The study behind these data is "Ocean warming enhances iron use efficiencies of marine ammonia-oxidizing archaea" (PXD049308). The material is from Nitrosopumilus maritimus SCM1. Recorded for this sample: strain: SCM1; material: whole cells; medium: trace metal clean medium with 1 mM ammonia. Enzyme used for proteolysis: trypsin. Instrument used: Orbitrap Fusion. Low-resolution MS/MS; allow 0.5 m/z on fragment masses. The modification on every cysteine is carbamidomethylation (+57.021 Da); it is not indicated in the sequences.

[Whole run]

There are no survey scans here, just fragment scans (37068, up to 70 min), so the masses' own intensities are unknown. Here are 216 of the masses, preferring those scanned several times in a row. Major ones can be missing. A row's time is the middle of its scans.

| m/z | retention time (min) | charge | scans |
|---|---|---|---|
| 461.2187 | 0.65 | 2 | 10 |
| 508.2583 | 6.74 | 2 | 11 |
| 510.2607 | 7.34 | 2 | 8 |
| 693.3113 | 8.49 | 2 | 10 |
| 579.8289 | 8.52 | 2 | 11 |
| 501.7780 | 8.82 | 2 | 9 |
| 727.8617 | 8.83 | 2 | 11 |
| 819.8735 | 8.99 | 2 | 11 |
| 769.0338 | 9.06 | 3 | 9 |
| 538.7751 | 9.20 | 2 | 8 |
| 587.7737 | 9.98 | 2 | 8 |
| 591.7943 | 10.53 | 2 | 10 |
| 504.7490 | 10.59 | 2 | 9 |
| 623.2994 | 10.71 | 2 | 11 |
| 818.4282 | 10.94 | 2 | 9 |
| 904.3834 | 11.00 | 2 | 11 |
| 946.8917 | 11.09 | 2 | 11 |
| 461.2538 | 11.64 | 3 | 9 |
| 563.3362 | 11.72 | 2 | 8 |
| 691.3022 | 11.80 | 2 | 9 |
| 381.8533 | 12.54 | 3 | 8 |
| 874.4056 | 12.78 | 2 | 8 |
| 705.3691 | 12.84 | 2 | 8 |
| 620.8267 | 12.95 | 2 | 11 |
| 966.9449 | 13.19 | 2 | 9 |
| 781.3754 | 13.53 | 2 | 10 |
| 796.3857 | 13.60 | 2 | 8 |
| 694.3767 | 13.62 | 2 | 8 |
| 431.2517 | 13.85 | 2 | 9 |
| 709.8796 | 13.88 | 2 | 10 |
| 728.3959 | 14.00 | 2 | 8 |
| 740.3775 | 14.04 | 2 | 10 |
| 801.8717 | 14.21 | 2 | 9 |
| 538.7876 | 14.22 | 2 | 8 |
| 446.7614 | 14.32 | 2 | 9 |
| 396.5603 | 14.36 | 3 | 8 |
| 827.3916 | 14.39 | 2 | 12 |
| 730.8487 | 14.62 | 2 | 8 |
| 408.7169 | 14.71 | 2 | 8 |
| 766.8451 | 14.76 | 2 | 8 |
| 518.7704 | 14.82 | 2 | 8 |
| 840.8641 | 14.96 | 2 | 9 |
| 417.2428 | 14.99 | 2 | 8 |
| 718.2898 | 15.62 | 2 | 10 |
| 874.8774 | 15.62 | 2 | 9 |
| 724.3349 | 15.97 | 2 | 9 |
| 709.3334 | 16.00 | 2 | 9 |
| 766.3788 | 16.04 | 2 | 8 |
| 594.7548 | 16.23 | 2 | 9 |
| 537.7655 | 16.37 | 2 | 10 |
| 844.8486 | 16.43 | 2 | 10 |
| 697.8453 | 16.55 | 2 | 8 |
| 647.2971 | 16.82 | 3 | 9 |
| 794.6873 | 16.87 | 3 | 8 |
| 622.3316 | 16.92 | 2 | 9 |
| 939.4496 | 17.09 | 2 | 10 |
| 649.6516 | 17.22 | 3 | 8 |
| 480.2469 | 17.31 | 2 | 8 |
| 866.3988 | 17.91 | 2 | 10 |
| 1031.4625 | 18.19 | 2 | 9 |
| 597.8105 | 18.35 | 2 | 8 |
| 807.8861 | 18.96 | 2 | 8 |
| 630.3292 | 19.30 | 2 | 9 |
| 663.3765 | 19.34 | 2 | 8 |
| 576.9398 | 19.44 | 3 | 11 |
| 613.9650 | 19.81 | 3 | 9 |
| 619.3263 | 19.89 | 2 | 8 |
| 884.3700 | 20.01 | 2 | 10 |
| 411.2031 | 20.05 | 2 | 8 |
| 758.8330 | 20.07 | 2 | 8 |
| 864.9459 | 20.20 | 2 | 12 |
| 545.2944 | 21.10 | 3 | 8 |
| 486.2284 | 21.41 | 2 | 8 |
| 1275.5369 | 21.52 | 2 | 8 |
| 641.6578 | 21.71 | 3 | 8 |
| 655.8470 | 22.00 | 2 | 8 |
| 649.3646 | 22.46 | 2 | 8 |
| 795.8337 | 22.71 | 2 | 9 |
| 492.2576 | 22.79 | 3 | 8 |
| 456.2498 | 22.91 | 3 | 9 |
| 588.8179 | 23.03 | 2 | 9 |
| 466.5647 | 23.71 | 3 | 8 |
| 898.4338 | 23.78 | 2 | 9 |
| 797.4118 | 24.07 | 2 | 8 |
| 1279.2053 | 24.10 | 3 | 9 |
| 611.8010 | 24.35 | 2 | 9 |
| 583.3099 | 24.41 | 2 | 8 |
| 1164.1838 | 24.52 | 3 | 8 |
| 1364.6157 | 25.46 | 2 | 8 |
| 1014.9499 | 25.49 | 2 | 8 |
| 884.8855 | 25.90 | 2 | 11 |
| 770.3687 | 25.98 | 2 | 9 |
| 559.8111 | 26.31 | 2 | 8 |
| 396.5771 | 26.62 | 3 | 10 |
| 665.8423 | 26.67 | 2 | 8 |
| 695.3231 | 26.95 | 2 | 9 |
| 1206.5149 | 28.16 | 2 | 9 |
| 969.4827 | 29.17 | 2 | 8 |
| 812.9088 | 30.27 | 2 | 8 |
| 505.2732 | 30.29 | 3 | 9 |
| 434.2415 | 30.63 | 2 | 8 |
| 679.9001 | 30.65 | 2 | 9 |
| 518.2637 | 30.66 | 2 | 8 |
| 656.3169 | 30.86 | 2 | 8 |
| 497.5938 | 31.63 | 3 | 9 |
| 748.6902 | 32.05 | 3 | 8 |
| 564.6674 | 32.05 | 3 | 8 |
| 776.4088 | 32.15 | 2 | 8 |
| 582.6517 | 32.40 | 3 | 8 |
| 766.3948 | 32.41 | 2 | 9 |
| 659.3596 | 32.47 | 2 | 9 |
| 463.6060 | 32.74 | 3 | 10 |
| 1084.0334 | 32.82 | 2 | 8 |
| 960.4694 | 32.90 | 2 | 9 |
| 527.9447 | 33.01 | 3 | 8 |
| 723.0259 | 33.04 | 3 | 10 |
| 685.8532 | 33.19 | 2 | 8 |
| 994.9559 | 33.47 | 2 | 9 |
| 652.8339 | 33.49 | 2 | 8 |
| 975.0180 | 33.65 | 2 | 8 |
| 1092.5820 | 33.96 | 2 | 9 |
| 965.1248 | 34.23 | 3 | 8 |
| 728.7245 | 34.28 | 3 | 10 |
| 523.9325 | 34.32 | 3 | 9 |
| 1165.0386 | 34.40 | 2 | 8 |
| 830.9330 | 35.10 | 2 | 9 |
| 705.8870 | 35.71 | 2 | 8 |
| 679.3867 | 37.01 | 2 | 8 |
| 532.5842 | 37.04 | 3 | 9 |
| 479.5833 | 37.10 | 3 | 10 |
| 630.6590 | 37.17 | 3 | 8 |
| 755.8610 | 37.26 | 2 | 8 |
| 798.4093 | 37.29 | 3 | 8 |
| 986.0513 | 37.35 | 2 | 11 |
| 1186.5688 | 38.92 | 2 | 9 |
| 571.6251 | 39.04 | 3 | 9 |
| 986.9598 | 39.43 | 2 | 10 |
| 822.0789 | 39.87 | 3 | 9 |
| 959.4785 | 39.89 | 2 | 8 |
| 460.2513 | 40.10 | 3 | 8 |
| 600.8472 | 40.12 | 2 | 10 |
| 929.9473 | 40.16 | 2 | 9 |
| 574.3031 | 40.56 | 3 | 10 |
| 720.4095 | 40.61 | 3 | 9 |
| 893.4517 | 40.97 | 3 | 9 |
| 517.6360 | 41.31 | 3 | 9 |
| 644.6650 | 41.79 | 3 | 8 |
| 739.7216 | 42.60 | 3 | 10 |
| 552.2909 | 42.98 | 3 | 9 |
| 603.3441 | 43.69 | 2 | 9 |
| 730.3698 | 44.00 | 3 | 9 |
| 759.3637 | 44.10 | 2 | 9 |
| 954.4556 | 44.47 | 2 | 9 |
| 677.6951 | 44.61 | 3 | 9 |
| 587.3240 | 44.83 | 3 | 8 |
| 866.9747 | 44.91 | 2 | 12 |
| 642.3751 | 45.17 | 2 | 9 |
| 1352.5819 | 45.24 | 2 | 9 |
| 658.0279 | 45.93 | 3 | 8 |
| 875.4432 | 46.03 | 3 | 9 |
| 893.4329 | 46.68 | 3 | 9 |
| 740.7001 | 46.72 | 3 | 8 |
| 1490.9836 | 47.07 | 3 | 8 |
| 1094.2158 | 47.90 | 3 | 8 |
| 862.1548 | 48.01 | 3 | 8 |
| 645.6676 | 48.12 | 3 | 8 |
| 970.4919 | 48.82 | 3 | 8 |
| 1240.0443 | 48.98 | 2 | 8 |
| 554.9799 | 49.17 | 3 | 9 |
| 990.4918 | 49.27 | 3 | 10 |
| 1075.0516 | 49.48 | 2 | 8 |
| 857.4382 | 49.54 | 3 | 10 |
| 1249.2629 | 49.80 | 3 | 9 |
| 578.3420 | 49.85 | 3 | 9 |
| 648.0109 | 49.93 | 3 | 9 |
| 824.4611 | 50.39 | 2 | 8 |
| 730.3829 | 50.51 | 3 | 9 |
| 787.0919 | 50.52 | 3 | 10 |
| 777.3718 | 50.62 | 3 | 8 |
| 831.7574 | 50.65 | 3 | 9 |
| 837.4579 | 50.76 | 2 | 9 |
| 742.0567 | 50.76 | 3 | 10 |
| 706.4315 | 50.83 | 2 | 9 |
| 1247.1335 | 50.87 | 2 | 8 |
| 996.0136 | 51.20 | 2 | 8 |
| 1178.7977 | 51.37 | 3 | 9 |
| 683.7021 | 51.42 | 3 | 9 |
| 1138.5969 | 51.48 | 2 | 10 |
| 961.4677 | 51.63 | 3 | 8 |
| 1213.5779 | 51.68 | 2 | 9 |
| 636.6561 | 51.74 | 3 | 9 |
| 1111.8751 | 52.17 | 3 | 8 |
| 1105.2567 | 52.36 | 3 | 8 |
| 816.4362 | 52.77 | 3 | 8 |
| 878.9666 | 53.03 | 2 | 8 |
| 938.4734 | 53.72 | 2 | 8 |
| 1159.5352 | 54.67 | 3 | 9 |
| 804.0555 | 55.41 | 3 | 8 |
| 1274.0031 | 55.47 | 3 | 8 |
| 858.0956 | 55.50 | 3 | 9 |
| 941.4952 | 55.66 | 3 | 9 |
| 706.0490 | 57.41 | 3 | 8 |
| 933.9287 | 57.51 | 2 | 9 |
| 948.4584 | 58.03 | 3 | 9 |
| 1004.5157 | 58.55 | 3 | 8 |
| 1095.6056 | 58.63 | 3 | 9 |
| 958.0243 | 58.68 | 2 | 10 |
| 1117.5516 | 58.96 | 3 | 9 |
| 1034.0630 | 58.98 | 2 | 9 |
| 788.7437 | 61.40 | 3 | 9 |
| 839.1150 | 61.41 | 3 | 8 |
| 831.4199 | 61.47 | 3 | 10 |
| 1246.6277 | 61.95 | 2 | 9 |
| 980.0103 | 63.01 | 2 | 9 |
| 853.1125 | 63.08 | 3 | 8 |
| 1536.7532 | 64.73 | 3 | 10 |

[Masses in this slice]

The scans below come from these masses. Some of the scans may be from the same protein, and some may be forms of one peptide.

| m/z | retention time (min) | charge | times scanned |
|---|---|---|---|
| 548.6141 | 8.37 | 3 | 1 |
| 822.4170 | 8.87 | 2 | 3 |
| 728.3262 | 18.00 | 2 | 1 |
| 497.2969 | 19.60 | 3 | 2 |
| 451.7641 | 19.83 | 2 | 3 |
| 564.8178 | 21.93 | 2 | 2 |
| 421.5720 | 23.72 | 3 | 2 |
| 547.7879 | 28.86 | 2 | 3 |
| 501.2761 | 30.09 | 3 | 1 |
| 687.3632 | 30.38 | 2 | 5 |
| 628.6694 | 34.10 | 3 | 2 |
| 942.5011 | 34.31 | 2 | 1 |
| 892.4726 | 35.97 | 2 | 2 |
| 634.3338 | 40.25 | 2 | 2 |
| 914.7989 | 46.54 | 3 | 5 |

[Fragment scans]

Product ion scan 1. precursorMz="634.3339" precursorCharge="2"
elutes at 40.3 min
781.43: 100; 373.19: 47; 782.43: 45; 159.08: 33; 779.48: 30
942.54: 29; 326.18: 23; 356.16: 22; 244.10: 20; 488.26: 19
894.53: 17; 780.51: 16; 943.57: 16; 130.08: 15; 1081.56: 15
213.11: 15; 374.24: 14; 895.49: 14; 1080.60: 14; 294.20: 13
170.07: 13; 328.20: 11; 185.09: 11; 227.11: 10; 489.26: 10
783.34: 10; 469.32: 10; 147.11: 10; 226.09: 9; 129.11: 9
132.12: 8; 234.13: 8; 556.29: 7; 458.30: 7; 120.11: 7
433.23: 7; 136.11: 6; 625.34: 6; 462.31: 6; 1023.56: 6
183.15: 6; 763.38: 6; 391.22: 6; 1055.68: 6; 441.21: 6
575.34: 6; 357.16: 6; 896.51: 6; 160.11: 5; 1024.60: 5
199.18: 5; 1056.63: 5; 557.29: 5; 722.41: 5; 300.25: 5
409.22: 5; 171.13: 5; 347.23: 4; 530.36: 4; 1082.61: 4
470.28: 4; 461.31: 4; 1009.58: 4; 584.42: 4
Explained peaks:
mz,ion
147.11,y1
234.13,y2
347.23,y3
462.31,y4
575.34,y5
722.41,y6
779.48,y7
942.54,y8
1055.68,y9
213.11,b2
326.18,b3
489.26,b4
129.11,y1-18
130.08,y1-17
185.09,a2
461.31,a4
625.34,precursor-18^2
120.11,immonium F
136.11,immonium Y
780.51,y7 isotope
943.57,y8 isotope
1056.63,y9 isotope
Possible peptides:
1. DPLYGFIDISK, confident, 99%

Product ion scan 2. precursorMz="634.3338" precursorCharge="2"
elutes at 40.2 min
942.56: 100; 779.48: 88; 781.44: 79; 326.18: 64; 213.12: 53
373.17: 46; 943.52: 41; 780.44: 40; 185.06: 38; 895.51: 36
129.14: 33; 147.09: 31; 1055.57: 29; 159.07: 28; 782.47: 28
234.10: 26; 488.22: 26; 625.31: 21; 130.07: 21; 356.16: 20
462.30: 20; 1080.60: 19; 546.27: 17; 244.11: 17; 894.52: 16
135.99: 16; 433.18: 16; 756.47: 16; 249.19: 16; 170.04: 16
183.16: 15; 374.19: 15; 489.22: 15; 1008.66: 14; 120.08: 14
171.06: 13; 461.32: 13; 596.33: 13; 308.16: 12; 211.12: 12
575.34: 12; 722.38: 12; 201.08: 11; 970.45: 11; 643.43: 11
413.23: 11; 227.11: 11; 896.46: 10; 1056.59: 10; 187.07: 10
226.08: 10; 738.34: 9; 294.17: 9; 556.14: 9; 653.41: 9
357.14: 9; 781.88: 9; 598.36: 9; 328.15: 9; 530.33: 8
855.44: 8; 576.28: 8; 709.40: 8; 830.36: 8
Same precursor as scan 1 and at about the same time. Shared peaks include that scan's y1, y2, y4, y5, y6, y7, y8 and y9.
Explained peaks:
mz,ion
147.09,y1
234.10,y2
462.30,y4
575.34,y5
722.38,y6
779.48,y7
942.56,y8
1055.57,y9
213.12,b2
326.18,b3
489.22,b4
546.27,b5
129.14,y1-18
308.16,b3-18
185.06,a2
461.32,a4
625.31,precursor-18^2
120.08,immonium F
135.99,immonium Y
780.44,y7 isotope
943.52,y8 isotope
1056.59,y9 isotope
Possible peptides:
1. DPLYGFIDISK, confident, 99%

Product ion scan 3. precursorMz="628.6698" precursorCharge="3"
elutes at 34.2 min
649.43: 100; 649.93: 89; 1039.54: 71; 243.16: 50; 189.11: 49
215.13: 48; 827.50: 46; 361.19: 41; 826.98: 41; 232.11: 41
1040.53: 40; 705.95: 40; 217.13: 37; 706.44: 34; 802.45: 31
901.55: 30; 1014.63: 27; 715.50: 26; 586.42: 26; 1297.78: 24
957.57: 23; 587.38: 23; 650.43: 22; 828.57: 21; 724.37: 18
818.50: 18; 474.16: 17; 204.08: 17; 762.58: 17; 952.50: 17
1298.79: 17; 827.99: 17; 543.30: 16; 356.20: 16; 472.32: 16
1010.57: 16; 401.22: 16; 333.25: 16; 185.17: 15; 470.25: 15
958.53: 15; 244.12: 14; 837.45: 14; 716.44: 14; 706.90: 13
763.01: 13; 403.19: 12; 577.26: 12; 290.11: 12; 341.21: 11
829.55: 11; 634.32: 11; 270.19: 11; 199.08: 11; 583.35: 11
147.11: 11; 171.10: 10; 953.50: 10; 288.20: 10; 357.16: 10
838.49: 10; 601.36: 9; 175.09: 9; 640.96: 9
Explained peaks:
mz,ion
175.09,y1
288.20,y2
472.32,y4
586.42,y5
715.50,y6
828.57,y7
957.57,y8
543.30,y9^2
1297.78,y11
649.43,y11^2
705.95,y12^2
762.58,y13^2
826.98,y14^2
232.11,b2
361.19,b3
474.16,b4
204.08,a2
333.25,a3
401.22,y3 or y10^3
716.44,y6 isotope
829.55,y7 isotope
958.53,y8 isotope
Possible peptides:
1. ACEILPDKEIENAIIR, confident, 99%

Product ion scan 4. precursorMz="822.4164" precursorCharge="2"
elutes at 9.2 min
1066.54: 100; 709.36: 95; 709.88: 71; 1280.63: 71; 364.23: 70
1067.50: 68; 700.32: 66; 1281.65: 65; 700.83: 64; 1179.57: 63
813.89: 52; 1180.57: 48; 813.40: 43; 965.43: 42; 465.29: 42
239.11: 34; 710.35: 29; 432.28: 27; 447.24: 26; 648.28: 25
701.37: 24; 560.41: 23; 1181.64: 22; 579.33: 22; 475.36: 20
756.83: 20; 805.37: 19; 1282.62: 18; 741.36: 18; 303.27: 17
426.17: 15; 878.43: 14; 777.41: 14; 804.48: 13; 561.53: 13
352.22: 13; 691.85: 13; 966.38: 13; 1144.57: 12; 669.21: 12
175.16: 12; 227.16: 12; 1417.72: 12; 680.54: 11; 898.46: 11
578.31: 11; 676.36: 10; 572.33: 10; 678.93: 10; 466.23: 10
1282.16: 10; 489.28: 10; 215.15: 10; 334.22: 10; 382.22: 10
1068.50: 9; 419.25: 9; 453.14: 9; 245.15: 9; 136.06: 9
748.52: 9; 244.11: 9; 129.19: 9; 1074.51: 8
Explained peaks:
mz,ion
175.16,y1
303.27,y2
432.28,y3
648.28,y5
777.41,y6
878.43,y7
965.43,y8
1066.54,y9
1179.57,y10
1280.63,y11
1417.72,y12
709.36,y12^2
227.16,b2
364.23,b3
465.29,b4
578.31,b5
447.24,b4-18
560.41,b5-18
748.52,b7-18
813.89,precursor-18^2
466.23,b4 isotope
966.38,y8 isotope
1067.50,y9 isotope
1180.57,y10 isotope
1281.65,y11 isotope
Possible peptides:
1. IIHTITSTETDEQR, confident, 99%

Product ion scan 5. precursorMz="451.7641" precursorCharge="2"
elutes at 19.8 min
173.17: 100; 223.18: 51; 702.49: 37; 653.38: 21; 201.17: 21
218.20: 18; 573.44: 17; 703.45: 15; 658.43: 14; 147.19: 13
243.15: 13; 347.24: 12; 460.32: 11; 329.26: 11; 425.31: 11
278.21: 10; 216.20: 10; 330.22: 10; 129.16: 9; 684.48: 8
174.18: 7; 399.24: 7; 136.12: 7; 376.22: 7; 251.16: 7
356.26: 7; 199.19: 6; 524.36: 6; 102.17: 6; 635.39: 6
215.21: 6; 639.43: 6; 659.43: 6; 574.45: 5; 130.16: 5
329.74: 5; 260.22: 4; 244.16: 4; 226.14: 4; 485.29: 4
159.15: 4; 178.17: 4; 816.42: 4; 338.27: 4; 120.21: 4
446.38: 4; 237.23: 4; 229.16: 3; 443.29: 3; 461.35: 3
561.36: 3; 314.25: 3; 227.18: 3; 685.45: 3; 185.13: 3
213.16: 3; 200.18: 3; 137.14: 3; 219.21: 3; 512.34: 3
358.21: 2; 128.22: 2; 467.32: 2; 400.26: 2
Explained peaks:
mz,ion
147.19,y1
218.20,y2
347.24,y3
460.32,y4
573.44,y5
702.49,y6
201.17,b2
129.16,y1-18
329.26,y3-18
278.21,y5-18^2
684.48,y6-18
425.31,b4-18
173.17,a2
461.35,y4 isotope
574.45,y5 isotope
703.45,y6 isotope
Possible peptides:
1. SLELIEAK, confident, 99%

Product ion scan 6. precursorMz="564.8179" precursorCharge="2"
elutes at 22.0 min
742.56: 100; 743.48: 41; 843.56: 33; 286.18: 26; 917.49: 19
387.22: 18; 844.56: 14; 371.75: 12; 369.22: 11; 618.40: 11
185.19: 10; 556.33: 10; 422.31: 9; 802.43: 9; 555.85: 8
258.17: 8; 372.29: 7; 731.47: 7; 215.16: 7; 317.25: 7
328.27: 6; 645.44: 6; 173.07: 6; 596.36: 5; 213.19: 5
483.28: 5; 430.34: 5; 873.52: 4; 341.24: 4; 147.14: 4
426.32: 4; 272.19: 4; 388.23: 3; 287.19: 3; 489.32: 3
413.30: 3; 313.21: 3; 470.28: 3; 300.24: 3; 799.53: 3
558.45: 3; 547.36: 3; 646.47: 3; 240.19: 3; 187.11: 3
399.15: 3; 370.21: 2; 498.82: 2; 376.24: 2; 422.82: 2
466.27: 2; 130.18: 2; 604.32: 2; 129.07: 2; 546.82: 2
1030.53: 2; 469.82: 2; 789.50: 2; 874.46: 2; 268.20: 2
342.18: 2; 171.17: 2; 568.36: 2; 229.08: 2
Explained peaks:
mz,ion
147.14,y1
317.25,y3
430.34,y4
558.45,y5
645.44,y6
742.56,y7
371.75,y7^2
843.56,y8
422.31,y8^2
173.07,b2
286.18,b3
387.22,b4
129.07,y1-18
130.18,y1-17
300.24,y3-17
268.20,b3-18
369.22,b4-18
466.27,b5-18
258.17,a3
555.85,precursor-18^2
388.23,b4 isotope
646.47,y6 isotope
743.48,y7 isotope
844.56,y8 isotope
Possible peptides:
1. DGLTPSQIGIK, confident, 99%

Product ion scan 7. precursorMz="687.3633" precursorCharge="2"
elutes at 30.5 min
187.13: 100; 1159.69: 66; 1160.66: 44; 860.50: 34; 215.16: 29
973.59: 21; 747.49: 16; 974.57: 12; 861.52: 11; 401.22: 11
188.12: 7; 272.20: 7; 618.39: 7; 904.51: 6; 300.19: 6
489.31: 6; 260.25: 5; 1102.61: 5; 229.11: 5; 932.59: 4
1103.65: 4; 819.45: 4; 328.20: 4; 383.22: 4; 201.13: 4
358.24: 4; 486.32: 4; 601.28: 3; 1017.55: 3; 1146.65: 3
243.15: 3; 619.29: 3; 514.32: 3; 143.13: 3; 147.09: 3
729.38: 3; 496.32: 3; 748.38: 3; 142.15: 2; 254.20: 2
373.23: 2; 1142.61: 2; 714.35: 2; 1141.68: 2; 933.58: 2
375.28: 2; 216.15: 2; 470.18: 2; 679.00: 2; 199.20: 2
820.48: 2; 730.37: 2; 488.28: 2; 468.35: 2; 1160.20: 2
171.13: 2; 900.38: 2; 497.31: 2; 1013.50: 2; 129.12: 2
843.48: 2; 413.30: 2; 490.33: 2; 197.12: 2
Explained peaks:
mz,ion
147.09,y1
260.25,y2
375.28,y3
489.31,y4
618.39,y5
747.49,y6
860.50,y7
973.59,y8
1102.61,y9
1159.69,y10
215.16,b2
272.20,b3
401.22,b4
514.32,b5
129.12,y1-18
243.15,y2-17
358.24,y3-17
601.28,y5-17
729.38,y6-18
1141.68,y10-18
1142.61,y10-17
254.20,b3-18
383.22,b4-18
496.32,b5-18
187.13,a2
373.23,a4
486.32,a5
490.33,y4 isotope
619.29,y5 isotope
748.38,y6 isotope
861.52,y7 isotope
974.57,y8 isotope
1103.65,y9 isotope
Possible peptides:
1. TIGEILEENDLK, confident, 99%

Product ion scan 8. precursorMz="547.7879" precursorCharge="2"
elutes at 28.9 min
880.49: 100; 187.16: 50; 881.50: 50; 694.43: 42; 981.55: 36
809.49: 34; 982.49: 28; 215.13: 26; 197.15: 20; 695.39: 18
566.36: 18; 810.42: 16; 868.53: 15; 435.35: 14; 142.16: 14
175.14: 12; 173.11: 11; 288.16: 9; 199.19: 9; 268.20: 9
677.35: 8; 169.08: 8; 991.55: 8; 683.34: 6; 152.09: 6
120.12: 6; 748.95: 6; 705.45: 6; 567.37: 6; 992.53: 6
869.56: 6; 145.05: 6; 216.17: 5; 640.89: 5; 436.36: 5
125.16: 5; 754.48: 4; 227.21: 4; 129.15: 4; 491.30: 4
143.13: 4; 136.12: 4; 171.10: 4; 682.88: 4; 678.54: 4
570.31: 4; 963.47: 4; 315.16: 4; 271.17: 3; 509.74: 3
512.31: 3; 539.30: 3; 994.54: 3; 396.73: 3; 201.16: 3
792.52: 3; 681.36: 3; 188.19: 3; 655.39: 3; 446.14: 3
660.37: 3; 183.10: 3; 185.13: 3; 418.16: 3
Explained peaks:
mz,ion
175.14,y1
288.16,y2
435.35,y3
566.36,y4
694.43,y5
809.49,y6
880.49,y7
981.55,y8
491.30,y8^2
215.13,b2
660.37,b6
271.17,y2-17
677.35,y5-17
963.47,y8-18
197.15,b2-18
268.20,b3-18
512.31,b5-17
187.16,a2
120.12,immonium F
436.36,y3 isotope
567.37,y4 isotope
678.54,y5-17 isotope
695.39,y5 isotope
810.42,y6 isotope
881.50,y7 isotope
982.49,y8 isotope
Possible peptides:
1. LTADQMFLR, confident, 99%

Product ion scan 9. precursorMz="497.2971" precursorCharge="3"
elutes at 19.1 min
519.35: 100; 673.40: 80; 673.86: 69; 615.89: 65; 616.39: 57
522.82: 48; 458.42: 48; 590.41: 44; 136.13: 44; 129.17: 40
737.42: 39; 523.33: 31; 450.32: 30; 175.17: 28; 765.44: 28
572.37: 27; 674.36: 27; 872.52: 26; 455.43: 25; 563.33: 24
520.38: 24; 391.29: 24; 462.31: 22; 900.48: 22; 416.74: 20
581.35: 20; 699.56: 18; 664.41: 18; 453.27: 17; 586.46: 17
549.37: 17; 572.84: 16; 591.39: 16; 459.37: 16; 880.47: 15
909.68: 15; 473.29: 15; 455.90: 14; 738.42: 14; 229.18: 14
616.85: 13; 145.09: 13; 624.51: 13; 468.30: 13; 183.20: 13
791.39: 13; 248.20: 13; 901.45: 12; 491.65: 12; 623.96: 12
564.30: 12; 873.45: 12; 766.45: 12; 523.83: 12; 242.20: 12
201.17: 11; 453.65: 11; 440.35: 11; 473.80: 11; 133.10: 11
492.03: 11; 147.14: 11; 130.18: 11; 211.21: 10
Explained peaks:
mz,ion
147.14,y1
248.20,y2
458.42,y4
586.46,y5
699.56,y6
909.68,y8
455.43,y8^2
623.96,y11^2
468.30,b4
581.35,b5
791.39,b7
129.17,y1-18
563.33,b5-18
459.37,y4 isotope
564.30,b5-18 isotope
Possible peptides:
1. DQHSIPLIKPITK, confident, 99%

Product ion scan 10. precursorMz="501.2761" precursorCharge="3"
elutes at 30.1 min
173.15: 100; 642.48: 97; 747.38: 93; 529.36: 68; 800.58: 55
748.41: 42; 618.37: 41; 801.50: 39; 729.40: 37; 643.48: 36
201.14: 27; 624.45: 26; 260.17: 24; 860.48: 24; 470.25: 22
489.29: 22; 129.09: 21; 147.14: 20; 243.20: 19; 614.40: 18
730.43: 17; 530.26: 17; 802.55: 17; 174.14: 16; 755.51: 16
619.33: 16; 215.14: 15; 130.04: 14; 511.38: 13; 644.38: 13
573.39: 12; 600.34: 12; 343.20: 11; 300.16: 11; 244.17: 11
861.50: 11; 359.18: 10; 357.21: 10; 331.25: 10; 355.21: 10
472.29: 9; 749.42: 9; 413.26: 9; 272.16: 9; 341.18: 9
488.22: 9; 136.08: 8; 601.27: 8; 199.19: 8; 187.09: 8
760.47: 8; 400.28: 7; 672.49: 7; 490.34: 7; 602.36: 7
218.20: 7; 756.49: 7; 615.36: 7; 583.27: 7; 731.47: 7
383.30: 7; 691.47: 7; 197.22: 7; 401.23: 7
Relative to scan 7, this peptide measures about 128.09 Da heavier. The peaks in common include that scan's y1, y2, y4, y5, y6 and y7. Moved by the same mass: scan 7's b2 to 343.20 (b3 here), b3 to 400.28 (b4 here), b4 to 529.36 (b5 here), b5 to 642.48 (b6 here).
Explained peaks:
mz,ion
147.14,y1
260.17,y2
489.29,y4
618.37,y5
747.38,y6
860.48,y7
343.20,b3
400.28,b4
529.36,b5
642.48,b6
755.51,b7
243.20,y2-17
357.21,y3-18
472.29,y4-17
600.34,y5-18
383.30,b4-17
511.38,b5-18
624.45,b6-18
490.34,y4 isotope
530.26,b5 isotope
619.33,y5 isotope
643.48,b6 isotope
748.41,y6 isotope
756.49,b7 isotope
861.50,y7 isotope
Possible peptides:
1. KTIGEILEENDLK, confident, 99%

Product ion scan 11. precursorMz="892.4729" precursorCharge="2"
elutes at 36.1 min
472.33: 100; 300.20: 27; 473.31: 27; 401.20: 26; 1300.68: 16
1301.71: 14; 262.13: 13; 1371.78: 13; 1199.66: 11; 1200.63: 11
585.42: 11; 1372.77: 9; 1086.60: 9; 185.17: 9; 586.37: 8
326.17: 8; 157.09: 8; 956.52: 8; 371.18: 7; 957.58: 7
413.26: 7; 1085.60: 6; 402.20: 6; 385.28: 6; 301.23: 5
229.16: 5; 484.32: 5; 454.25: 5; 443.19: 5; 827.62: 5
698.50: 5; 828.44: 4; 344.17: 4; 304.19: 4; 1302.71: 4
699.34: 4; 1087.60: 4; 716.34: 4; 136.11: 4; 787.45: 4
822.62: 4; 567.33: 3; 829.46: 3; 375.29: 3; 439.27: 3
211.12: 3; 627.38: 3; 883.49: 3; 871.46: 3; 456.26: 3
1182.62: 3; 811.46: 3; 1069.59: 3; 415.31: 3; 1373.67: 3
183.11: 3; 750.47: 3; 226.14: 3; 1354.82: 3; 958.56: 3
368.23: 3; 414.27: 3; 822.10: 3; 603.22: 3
Explained peaks:
mz,ion
262.13,y2
375.29,y3
472.33,y4
698.50,y6
827.62,y7
956.52,y8
1085.60,y9
1300.68,y11
1371.78,y12
185.17,b2
300.20,b3
413.26,b4
484.32,b5
828.44,b8
1086.60,b10
454.25,y4-18
811.46,b8-17
1069.59,b10-17
157.09,a2
385.28,a4
456.26,a5
585.42,y5 or b6
1199.66,y10 or b11
883.49,precursor-18^2
473.31,y4 isotope
1087.60,b10 isotope
1301.71,y11 isotope
1372.77,y12 isotope
Possible peptides:
1. ALDLATNEEEIIPIDK, confident, 99%

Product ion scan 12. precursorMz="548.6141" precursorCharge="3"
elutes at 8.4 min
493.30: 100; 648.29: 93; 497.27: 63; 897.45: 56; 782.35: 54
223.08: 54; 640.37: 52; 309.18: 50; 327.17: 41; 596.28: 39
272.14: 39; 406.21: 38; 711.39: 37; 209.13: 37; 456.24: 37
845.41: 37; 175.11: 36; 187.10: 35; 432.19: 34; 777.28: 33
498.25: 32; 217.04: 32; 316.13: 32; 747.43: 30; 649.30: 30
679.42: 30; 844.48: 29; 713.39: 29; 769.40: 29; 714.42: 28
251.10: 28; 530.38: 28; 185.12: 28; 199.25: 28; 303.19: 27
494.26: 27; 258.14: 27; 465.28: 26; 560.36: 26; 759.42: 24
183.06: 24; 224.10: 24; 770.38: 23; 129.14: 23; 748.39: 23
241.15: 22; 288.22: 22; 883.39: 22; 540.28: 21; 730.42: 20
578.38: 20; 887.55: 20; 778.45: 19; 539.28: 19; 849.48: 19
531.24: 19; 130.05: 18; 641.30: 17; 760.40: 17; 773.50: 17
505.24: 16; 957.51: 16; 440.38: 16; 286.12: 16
The same neutral mass as scan 4, in a different charge state. The peaks in common include that scan's b4, b5, y1, y2, y3, y5 and y6.
Explained peaks:
mz,ion
175.11,y1
303.19,y2
432.19,y3
648.29,y5
777.28,y6
465.28,b4
578.38,b5
679.42,b6
286.12,y2-17
209.13,b2-18
560.36,b5-18
849.48,b8-18
540.28,b10-18^2
199.25,a2
649.30,y5 isotope
778.45,y6 isotope
Possible peptides:
1. IIHTITSTETDEQR, confident, 99%

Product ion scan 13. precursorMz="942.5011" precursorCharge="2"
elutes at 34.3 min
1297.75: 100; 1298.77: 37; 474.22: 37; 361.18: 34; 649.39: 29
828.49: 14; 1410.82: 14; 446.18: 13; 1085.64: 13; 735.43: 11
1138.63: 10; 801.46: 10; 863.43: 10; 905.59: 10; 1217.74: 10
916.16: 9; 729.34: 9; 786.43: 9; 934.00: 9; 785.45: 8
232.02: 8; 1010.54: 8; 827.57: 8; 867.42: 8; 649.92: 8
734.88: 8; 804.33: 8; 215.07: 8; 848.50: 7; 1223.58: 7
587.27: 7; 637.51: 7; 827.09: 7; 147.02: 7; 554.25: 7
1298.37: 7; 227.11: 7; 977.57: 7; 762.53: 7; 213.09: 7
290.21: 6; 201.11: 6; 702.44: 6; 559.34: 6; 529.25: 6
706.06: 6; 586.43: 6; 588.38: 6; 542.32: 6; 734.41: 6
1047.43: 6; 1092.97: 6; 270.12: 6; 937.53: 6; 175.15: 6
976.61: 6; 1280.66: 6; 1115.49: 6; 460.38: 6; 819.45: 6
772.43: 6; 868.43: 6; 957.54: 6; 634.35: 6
The same neutral mass as scan 3, in a different charge state and at about the same time. Shared peaks include scan 3's y5, y7, y8, y11, y11^2, y12^2, y13^2 and y14^2.
Explained peaks:
mz,ion
175.15,y1
586.43,y5
828.49,y7
957.54,y8
1085.64,y9
1297.75,y11
649.39,y11^2
1410.82,y12
706.06,y12^2
762.53,y13^2
827.09,y14^2
232.02,b2
361.18,b3
474.22,b4
587.27,b5
270.12,y2-18
215.07,b2-17
446.18,a4
559.34,a5
Possible peptides:
1. ACEILPDKEIENAIIR, confident, 99%

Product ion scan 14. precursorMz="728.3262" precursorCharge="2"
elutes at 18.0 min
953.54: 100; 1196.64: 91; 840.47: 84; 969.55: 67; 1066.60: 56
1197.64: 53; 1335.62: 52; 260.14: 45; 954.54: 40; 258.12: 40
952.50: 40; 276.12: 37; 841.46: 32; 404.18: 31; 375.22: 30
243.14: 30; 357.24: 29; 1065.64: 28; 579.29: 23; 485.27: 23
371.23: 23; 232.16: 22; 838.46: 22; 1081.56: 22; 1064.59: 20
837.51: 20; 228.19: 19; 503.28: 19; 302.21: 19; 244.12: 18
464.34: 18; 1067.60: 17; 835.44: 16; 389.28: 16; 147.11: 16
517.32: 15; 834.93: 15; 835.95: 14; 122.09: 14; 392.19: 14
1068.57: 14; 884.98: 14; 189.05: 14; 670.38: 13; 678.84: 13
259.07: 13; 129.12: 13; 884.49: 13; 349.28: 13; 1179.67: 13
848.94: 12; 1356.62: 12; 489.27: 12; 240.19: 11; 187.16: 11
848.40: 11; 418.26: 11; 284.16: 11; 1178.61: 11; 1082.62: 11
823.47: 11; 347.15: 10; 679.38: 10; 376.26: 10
Explained peaks:
mz,ion
147.11,y1
349.28,y3
464.34,y4
579.29,y5
840.47,y7
953.54,y8
1081.56,y9
1196.64,y10
1356.62,y11
678.84,y11^2
260.14,b2
375.22,b3
503.28,b4
129.12,y1-18
1064.59,y9-17
1178.61,y10-18
357.24,b3-18
485.27,b4-18
232.16,a2
347.15,a3
376.26,b3 isotope
841.46,y7 isotope
954.54,y8 isotope
1082.62,y9 isotope
1197.64,y10 isotope
Possible peptides:
1. VCDQLNFDDTTK, confident, 99%

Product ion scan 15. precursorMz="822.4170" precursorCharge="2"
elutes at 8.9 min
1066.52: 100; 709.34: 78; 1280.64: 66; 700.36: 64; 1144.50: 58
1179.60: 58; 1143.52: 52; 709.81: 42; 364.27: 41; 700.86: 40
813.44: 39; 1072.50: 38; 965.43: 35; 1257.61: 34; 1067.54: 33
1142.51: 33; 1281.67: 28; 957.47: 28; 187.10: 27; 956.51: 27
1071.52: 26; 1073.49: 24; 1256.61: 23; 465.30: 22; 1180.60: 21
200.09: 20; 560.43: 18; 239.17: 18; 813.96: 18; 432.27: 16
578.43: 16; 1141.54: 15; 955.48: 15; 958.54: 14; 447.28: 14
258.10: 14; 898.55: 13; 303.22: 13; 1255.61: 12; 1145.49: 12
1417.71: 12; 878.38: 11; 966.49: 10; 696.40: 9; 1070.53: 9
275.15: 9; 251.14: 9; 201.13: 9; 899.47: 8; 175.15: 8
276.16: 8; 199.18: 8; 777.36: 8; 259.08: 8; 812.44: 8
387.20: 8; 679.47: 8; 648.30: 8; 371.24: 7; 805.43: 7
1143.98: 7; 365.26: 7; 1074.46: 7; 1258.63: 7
Same neutral mass as scan 12, at another charge. Recurring here: scan 12's b4, b5, b6, y1, y2, y3, y5 and y6.
Explained peaks:
mz,ion
175.15,y1
303.22,y2
432.27,y3
648.30,y5
777.36,y6
878.38,y7
965.43,y8
1066.52,y9
1179.60,y10
1280.64,y11
1417.71,y12
709.34,y12^2
364.27,b3
465.30,b4
578.43,b5
679.47,b6
447.28,b4-18
560.43,b5-18
199.18,a2
813.44,precursor-18^2
365.26,b3 isotope
966.49,y8 isotope
1067.54,y9 isotope
1180.60,y10 isotope
1281.67,y11 isotope
Possible peptides:
1. IIHTITSTETDEQR, confident, 99%

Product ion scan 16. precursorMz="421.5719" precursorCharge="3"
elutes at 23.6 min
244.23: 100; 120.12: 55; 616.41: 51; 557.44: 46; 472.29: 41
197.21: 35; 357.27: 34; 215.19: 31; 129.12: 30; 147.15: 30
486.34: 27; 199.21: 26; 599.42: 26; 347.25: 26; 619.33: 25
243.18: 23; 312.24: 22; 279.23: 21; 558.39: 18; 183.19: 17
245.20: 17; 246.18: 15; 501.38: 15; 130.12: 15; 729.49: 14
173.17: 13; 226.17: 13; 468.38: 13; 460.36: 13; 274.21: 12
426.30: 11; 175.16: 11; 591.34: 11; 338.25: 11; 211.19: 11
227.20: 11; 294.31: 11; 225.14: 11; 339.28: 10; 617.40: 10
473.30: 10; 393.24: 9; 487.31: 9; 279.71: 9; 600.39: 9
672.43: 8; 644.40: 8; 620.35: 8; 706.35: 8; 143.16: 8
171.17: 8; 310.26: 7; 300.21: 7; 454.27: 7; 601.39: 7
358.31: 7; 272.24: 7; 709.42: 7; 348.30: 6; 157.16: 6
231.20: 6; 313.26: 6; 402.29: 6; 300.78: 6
Explained peaks:
mz,ion
147.15,y1
246.18,y2
347.25,y3
460.36,y4
557.44,y5
279.23,y5^2
644.40,y6
357.27,b3
472.29,b4
619.33,b5
310.26,b5^2
706.35,b6
402.29,b7^2
129.12,y1-18
393.24,b7-18^2
120.12,immonium F
358.31,b3 isotope
473.30,b4 isotope
558.39,y5 isotope
620.35,b5 isotope
Possible peptides:
1. KLDDFSPITVK, confident, 99%

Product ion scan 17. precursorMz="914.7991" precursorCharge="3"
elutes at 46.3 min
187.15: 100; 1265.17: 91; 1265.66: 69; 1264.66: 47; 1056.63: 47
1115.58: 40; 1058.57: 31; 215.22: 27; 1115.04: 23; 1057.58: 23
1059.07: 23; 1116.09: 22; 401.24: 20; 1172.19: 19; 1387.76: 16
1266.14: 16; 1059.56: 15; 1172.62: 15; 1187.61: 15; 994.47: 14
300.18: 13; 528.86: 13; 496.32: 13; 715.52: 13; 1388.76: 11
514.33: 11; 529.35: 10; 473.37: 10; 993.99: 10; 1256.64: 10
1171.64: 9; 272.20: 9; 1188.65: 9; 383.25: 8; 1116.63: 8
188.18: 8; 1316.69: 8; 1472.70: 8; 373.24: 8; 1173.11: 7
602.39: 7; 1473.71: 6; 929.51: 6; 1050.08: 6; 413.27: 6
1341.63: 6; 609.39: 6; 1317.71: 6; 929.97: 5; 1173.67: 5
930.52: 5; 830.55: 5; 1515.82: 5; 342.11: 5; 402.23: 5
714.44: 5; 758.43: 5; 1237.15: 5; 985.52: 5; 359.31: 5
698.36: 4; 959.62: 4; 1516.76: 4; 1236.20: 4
Compared with scan 7, the neutral mass is about 1368.66 Da heavier. Recurring here: that scan's b2, b3, b4 and b5. Shifted by that mass: scan 7's y1 to 1515.82 (y13 here).
Explained peaks:
mz,ion
359.31,y3
473.37,y4
602.39,y5
715.52,y6
830.55,y7
959.62,y8
1056.63,y9
528.86,y9^2
1187.61,y10
1316.69,y11
1387.76,y12
1515.82,y13
758.43,y13^2
929.51,y16^2
994.47,y17^2
1058.57,y18^2
1115.04,y19^2
1171.64,y20^2
1236.20,y21^2
1264.66,y22^2
215.22,b2
272.20,b3
401.24,b4
514.33,b5
383.25,b4-18
496.32,b5-18
609.39,b6-18
187.15,a2
373.24,a4
402.23,b4 isotope
1057.58,y9 isotope
1188.65,y10 isotope
1317.71,y11 isotope
1388.76,y12 isotope
1516.76,y13 isotope
Possible peptides:
1. TIGEILEENDLKAEMPEDLENIVK, confident, 99%

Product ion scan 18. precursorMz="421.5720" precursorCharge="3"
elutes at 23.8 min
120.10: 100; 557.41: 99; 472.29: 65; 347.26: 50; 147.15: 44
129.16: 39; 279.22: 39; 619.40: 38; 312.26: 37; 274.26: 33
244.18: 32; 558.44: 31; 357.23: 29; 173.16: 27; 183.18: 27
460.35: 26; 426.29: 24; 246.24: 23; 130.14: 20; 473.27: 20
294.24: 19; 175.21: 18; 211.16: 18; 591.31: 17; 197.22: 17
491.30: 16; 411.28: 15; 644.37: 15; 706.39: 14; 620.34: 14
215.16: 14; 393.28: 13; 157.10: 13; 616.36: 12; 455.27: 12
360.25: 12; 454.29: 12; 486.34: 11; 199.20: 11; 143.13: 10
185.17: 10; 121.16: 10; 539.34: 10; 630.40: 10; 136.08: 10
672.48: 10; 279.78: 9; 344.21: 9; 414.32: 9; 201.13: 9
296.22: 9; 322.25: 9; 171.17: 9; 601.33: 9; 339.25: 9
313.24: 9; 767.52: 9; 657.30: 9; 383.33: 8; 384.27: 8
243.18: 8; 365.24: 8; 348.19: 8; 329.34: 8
The same precursor as scan 16 and at about the same time. Recurring here: scan 16's b6, y1, y2, y3, y4, y5, y5^2 and y6.
Explained peaks:
mz,ion
147.15,y1
246.24,y2
347.26,y3
460.35,y4
557.41,y5
279.22,y5^2
644.37,y6
357.23,b3
472.29,b4
619.40,b5
706.39,b6
129.16,y1-18
339.25,b3-18
455.27,b4-17
601.33,b5-18
120.10,immonium F
473.27,b4 isotope
558.44,y5 isotope
620.34,b5 isotope
Possible peptides:
1. KLDDFSPITVK, confident, 99%

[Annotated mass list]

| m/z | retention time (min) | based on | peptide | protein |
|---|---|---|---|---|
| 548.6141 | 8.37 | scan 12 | IIHTITSTETDEQR | Metal dependent phosphohydrolase (A9A5V1) |
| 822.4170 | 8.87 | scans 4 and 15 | IIHTITSTETDEQR | Metal dependent phosphohydrolase (A9A5V1) |
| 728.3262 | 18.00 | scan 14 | VCDQLNFDDTTK | Metal dependent phosphohydrolase (A9A5V1) |
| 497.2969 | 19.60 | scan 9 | DQHSIPLIKPITK | rps15 |
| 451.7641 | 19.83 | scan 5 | SLELIEAK | rps15 |
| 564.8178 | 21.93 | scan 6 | DGLTPSQIGIK | rps15 |
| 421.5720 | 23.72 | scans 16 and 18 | KLDDFSPITVK | Metal dependent phosphohydrolase (A9A5V1) |
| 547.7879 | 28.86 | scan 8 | LTADQMFLR | Metal dependent phosphohydrolase (A9A5V1) |
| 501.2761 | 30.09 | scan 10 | KTIGEILEENDLK | rps15 |
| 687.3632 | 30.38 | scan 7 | TIGEILEENDLK | rps15 |
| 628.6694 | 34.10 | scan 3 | ACEILPDKEIENAIIR | Metal dependent phosphohydrolase (A9A5V1) |
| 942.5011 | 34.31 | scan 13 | ACEILPDKEIENAIIR | Metal dependent phosphohydrolase (A9A5V1) |
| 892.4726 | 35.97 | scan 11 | ALDLATNEEEIIPIDK | Metal dependent phosphohydrolase (A9A5V1) |
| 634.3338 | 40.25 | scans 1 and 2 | DPLYGFIDISK | Metal dependent phosphohydrolase (A9A5V1) |
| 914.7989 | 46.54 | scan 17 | TIGEILEENDLKAEMPEDLENIVK | rps15 |

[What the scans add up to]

- Scans 1, 2, 3, 4, 8, 11, 12, 13, 14, 15, 16 and 18: 7 peptides of Metal dependent phosphohydrolase (Nmar_1210, A9A5V1). These scans cover residues 13-23, 71-82, 197-210, 242-266, 321-336 and 391-401 of its 434 residues.
- Scans 5, 6, 7, 9, 10 and 17: 6 peptides of Small ribosomal subunit protein uS15 (rps15, A9A4V0). These scans cover residues 43-53, 56-93 and 114-121 of its 149 residues.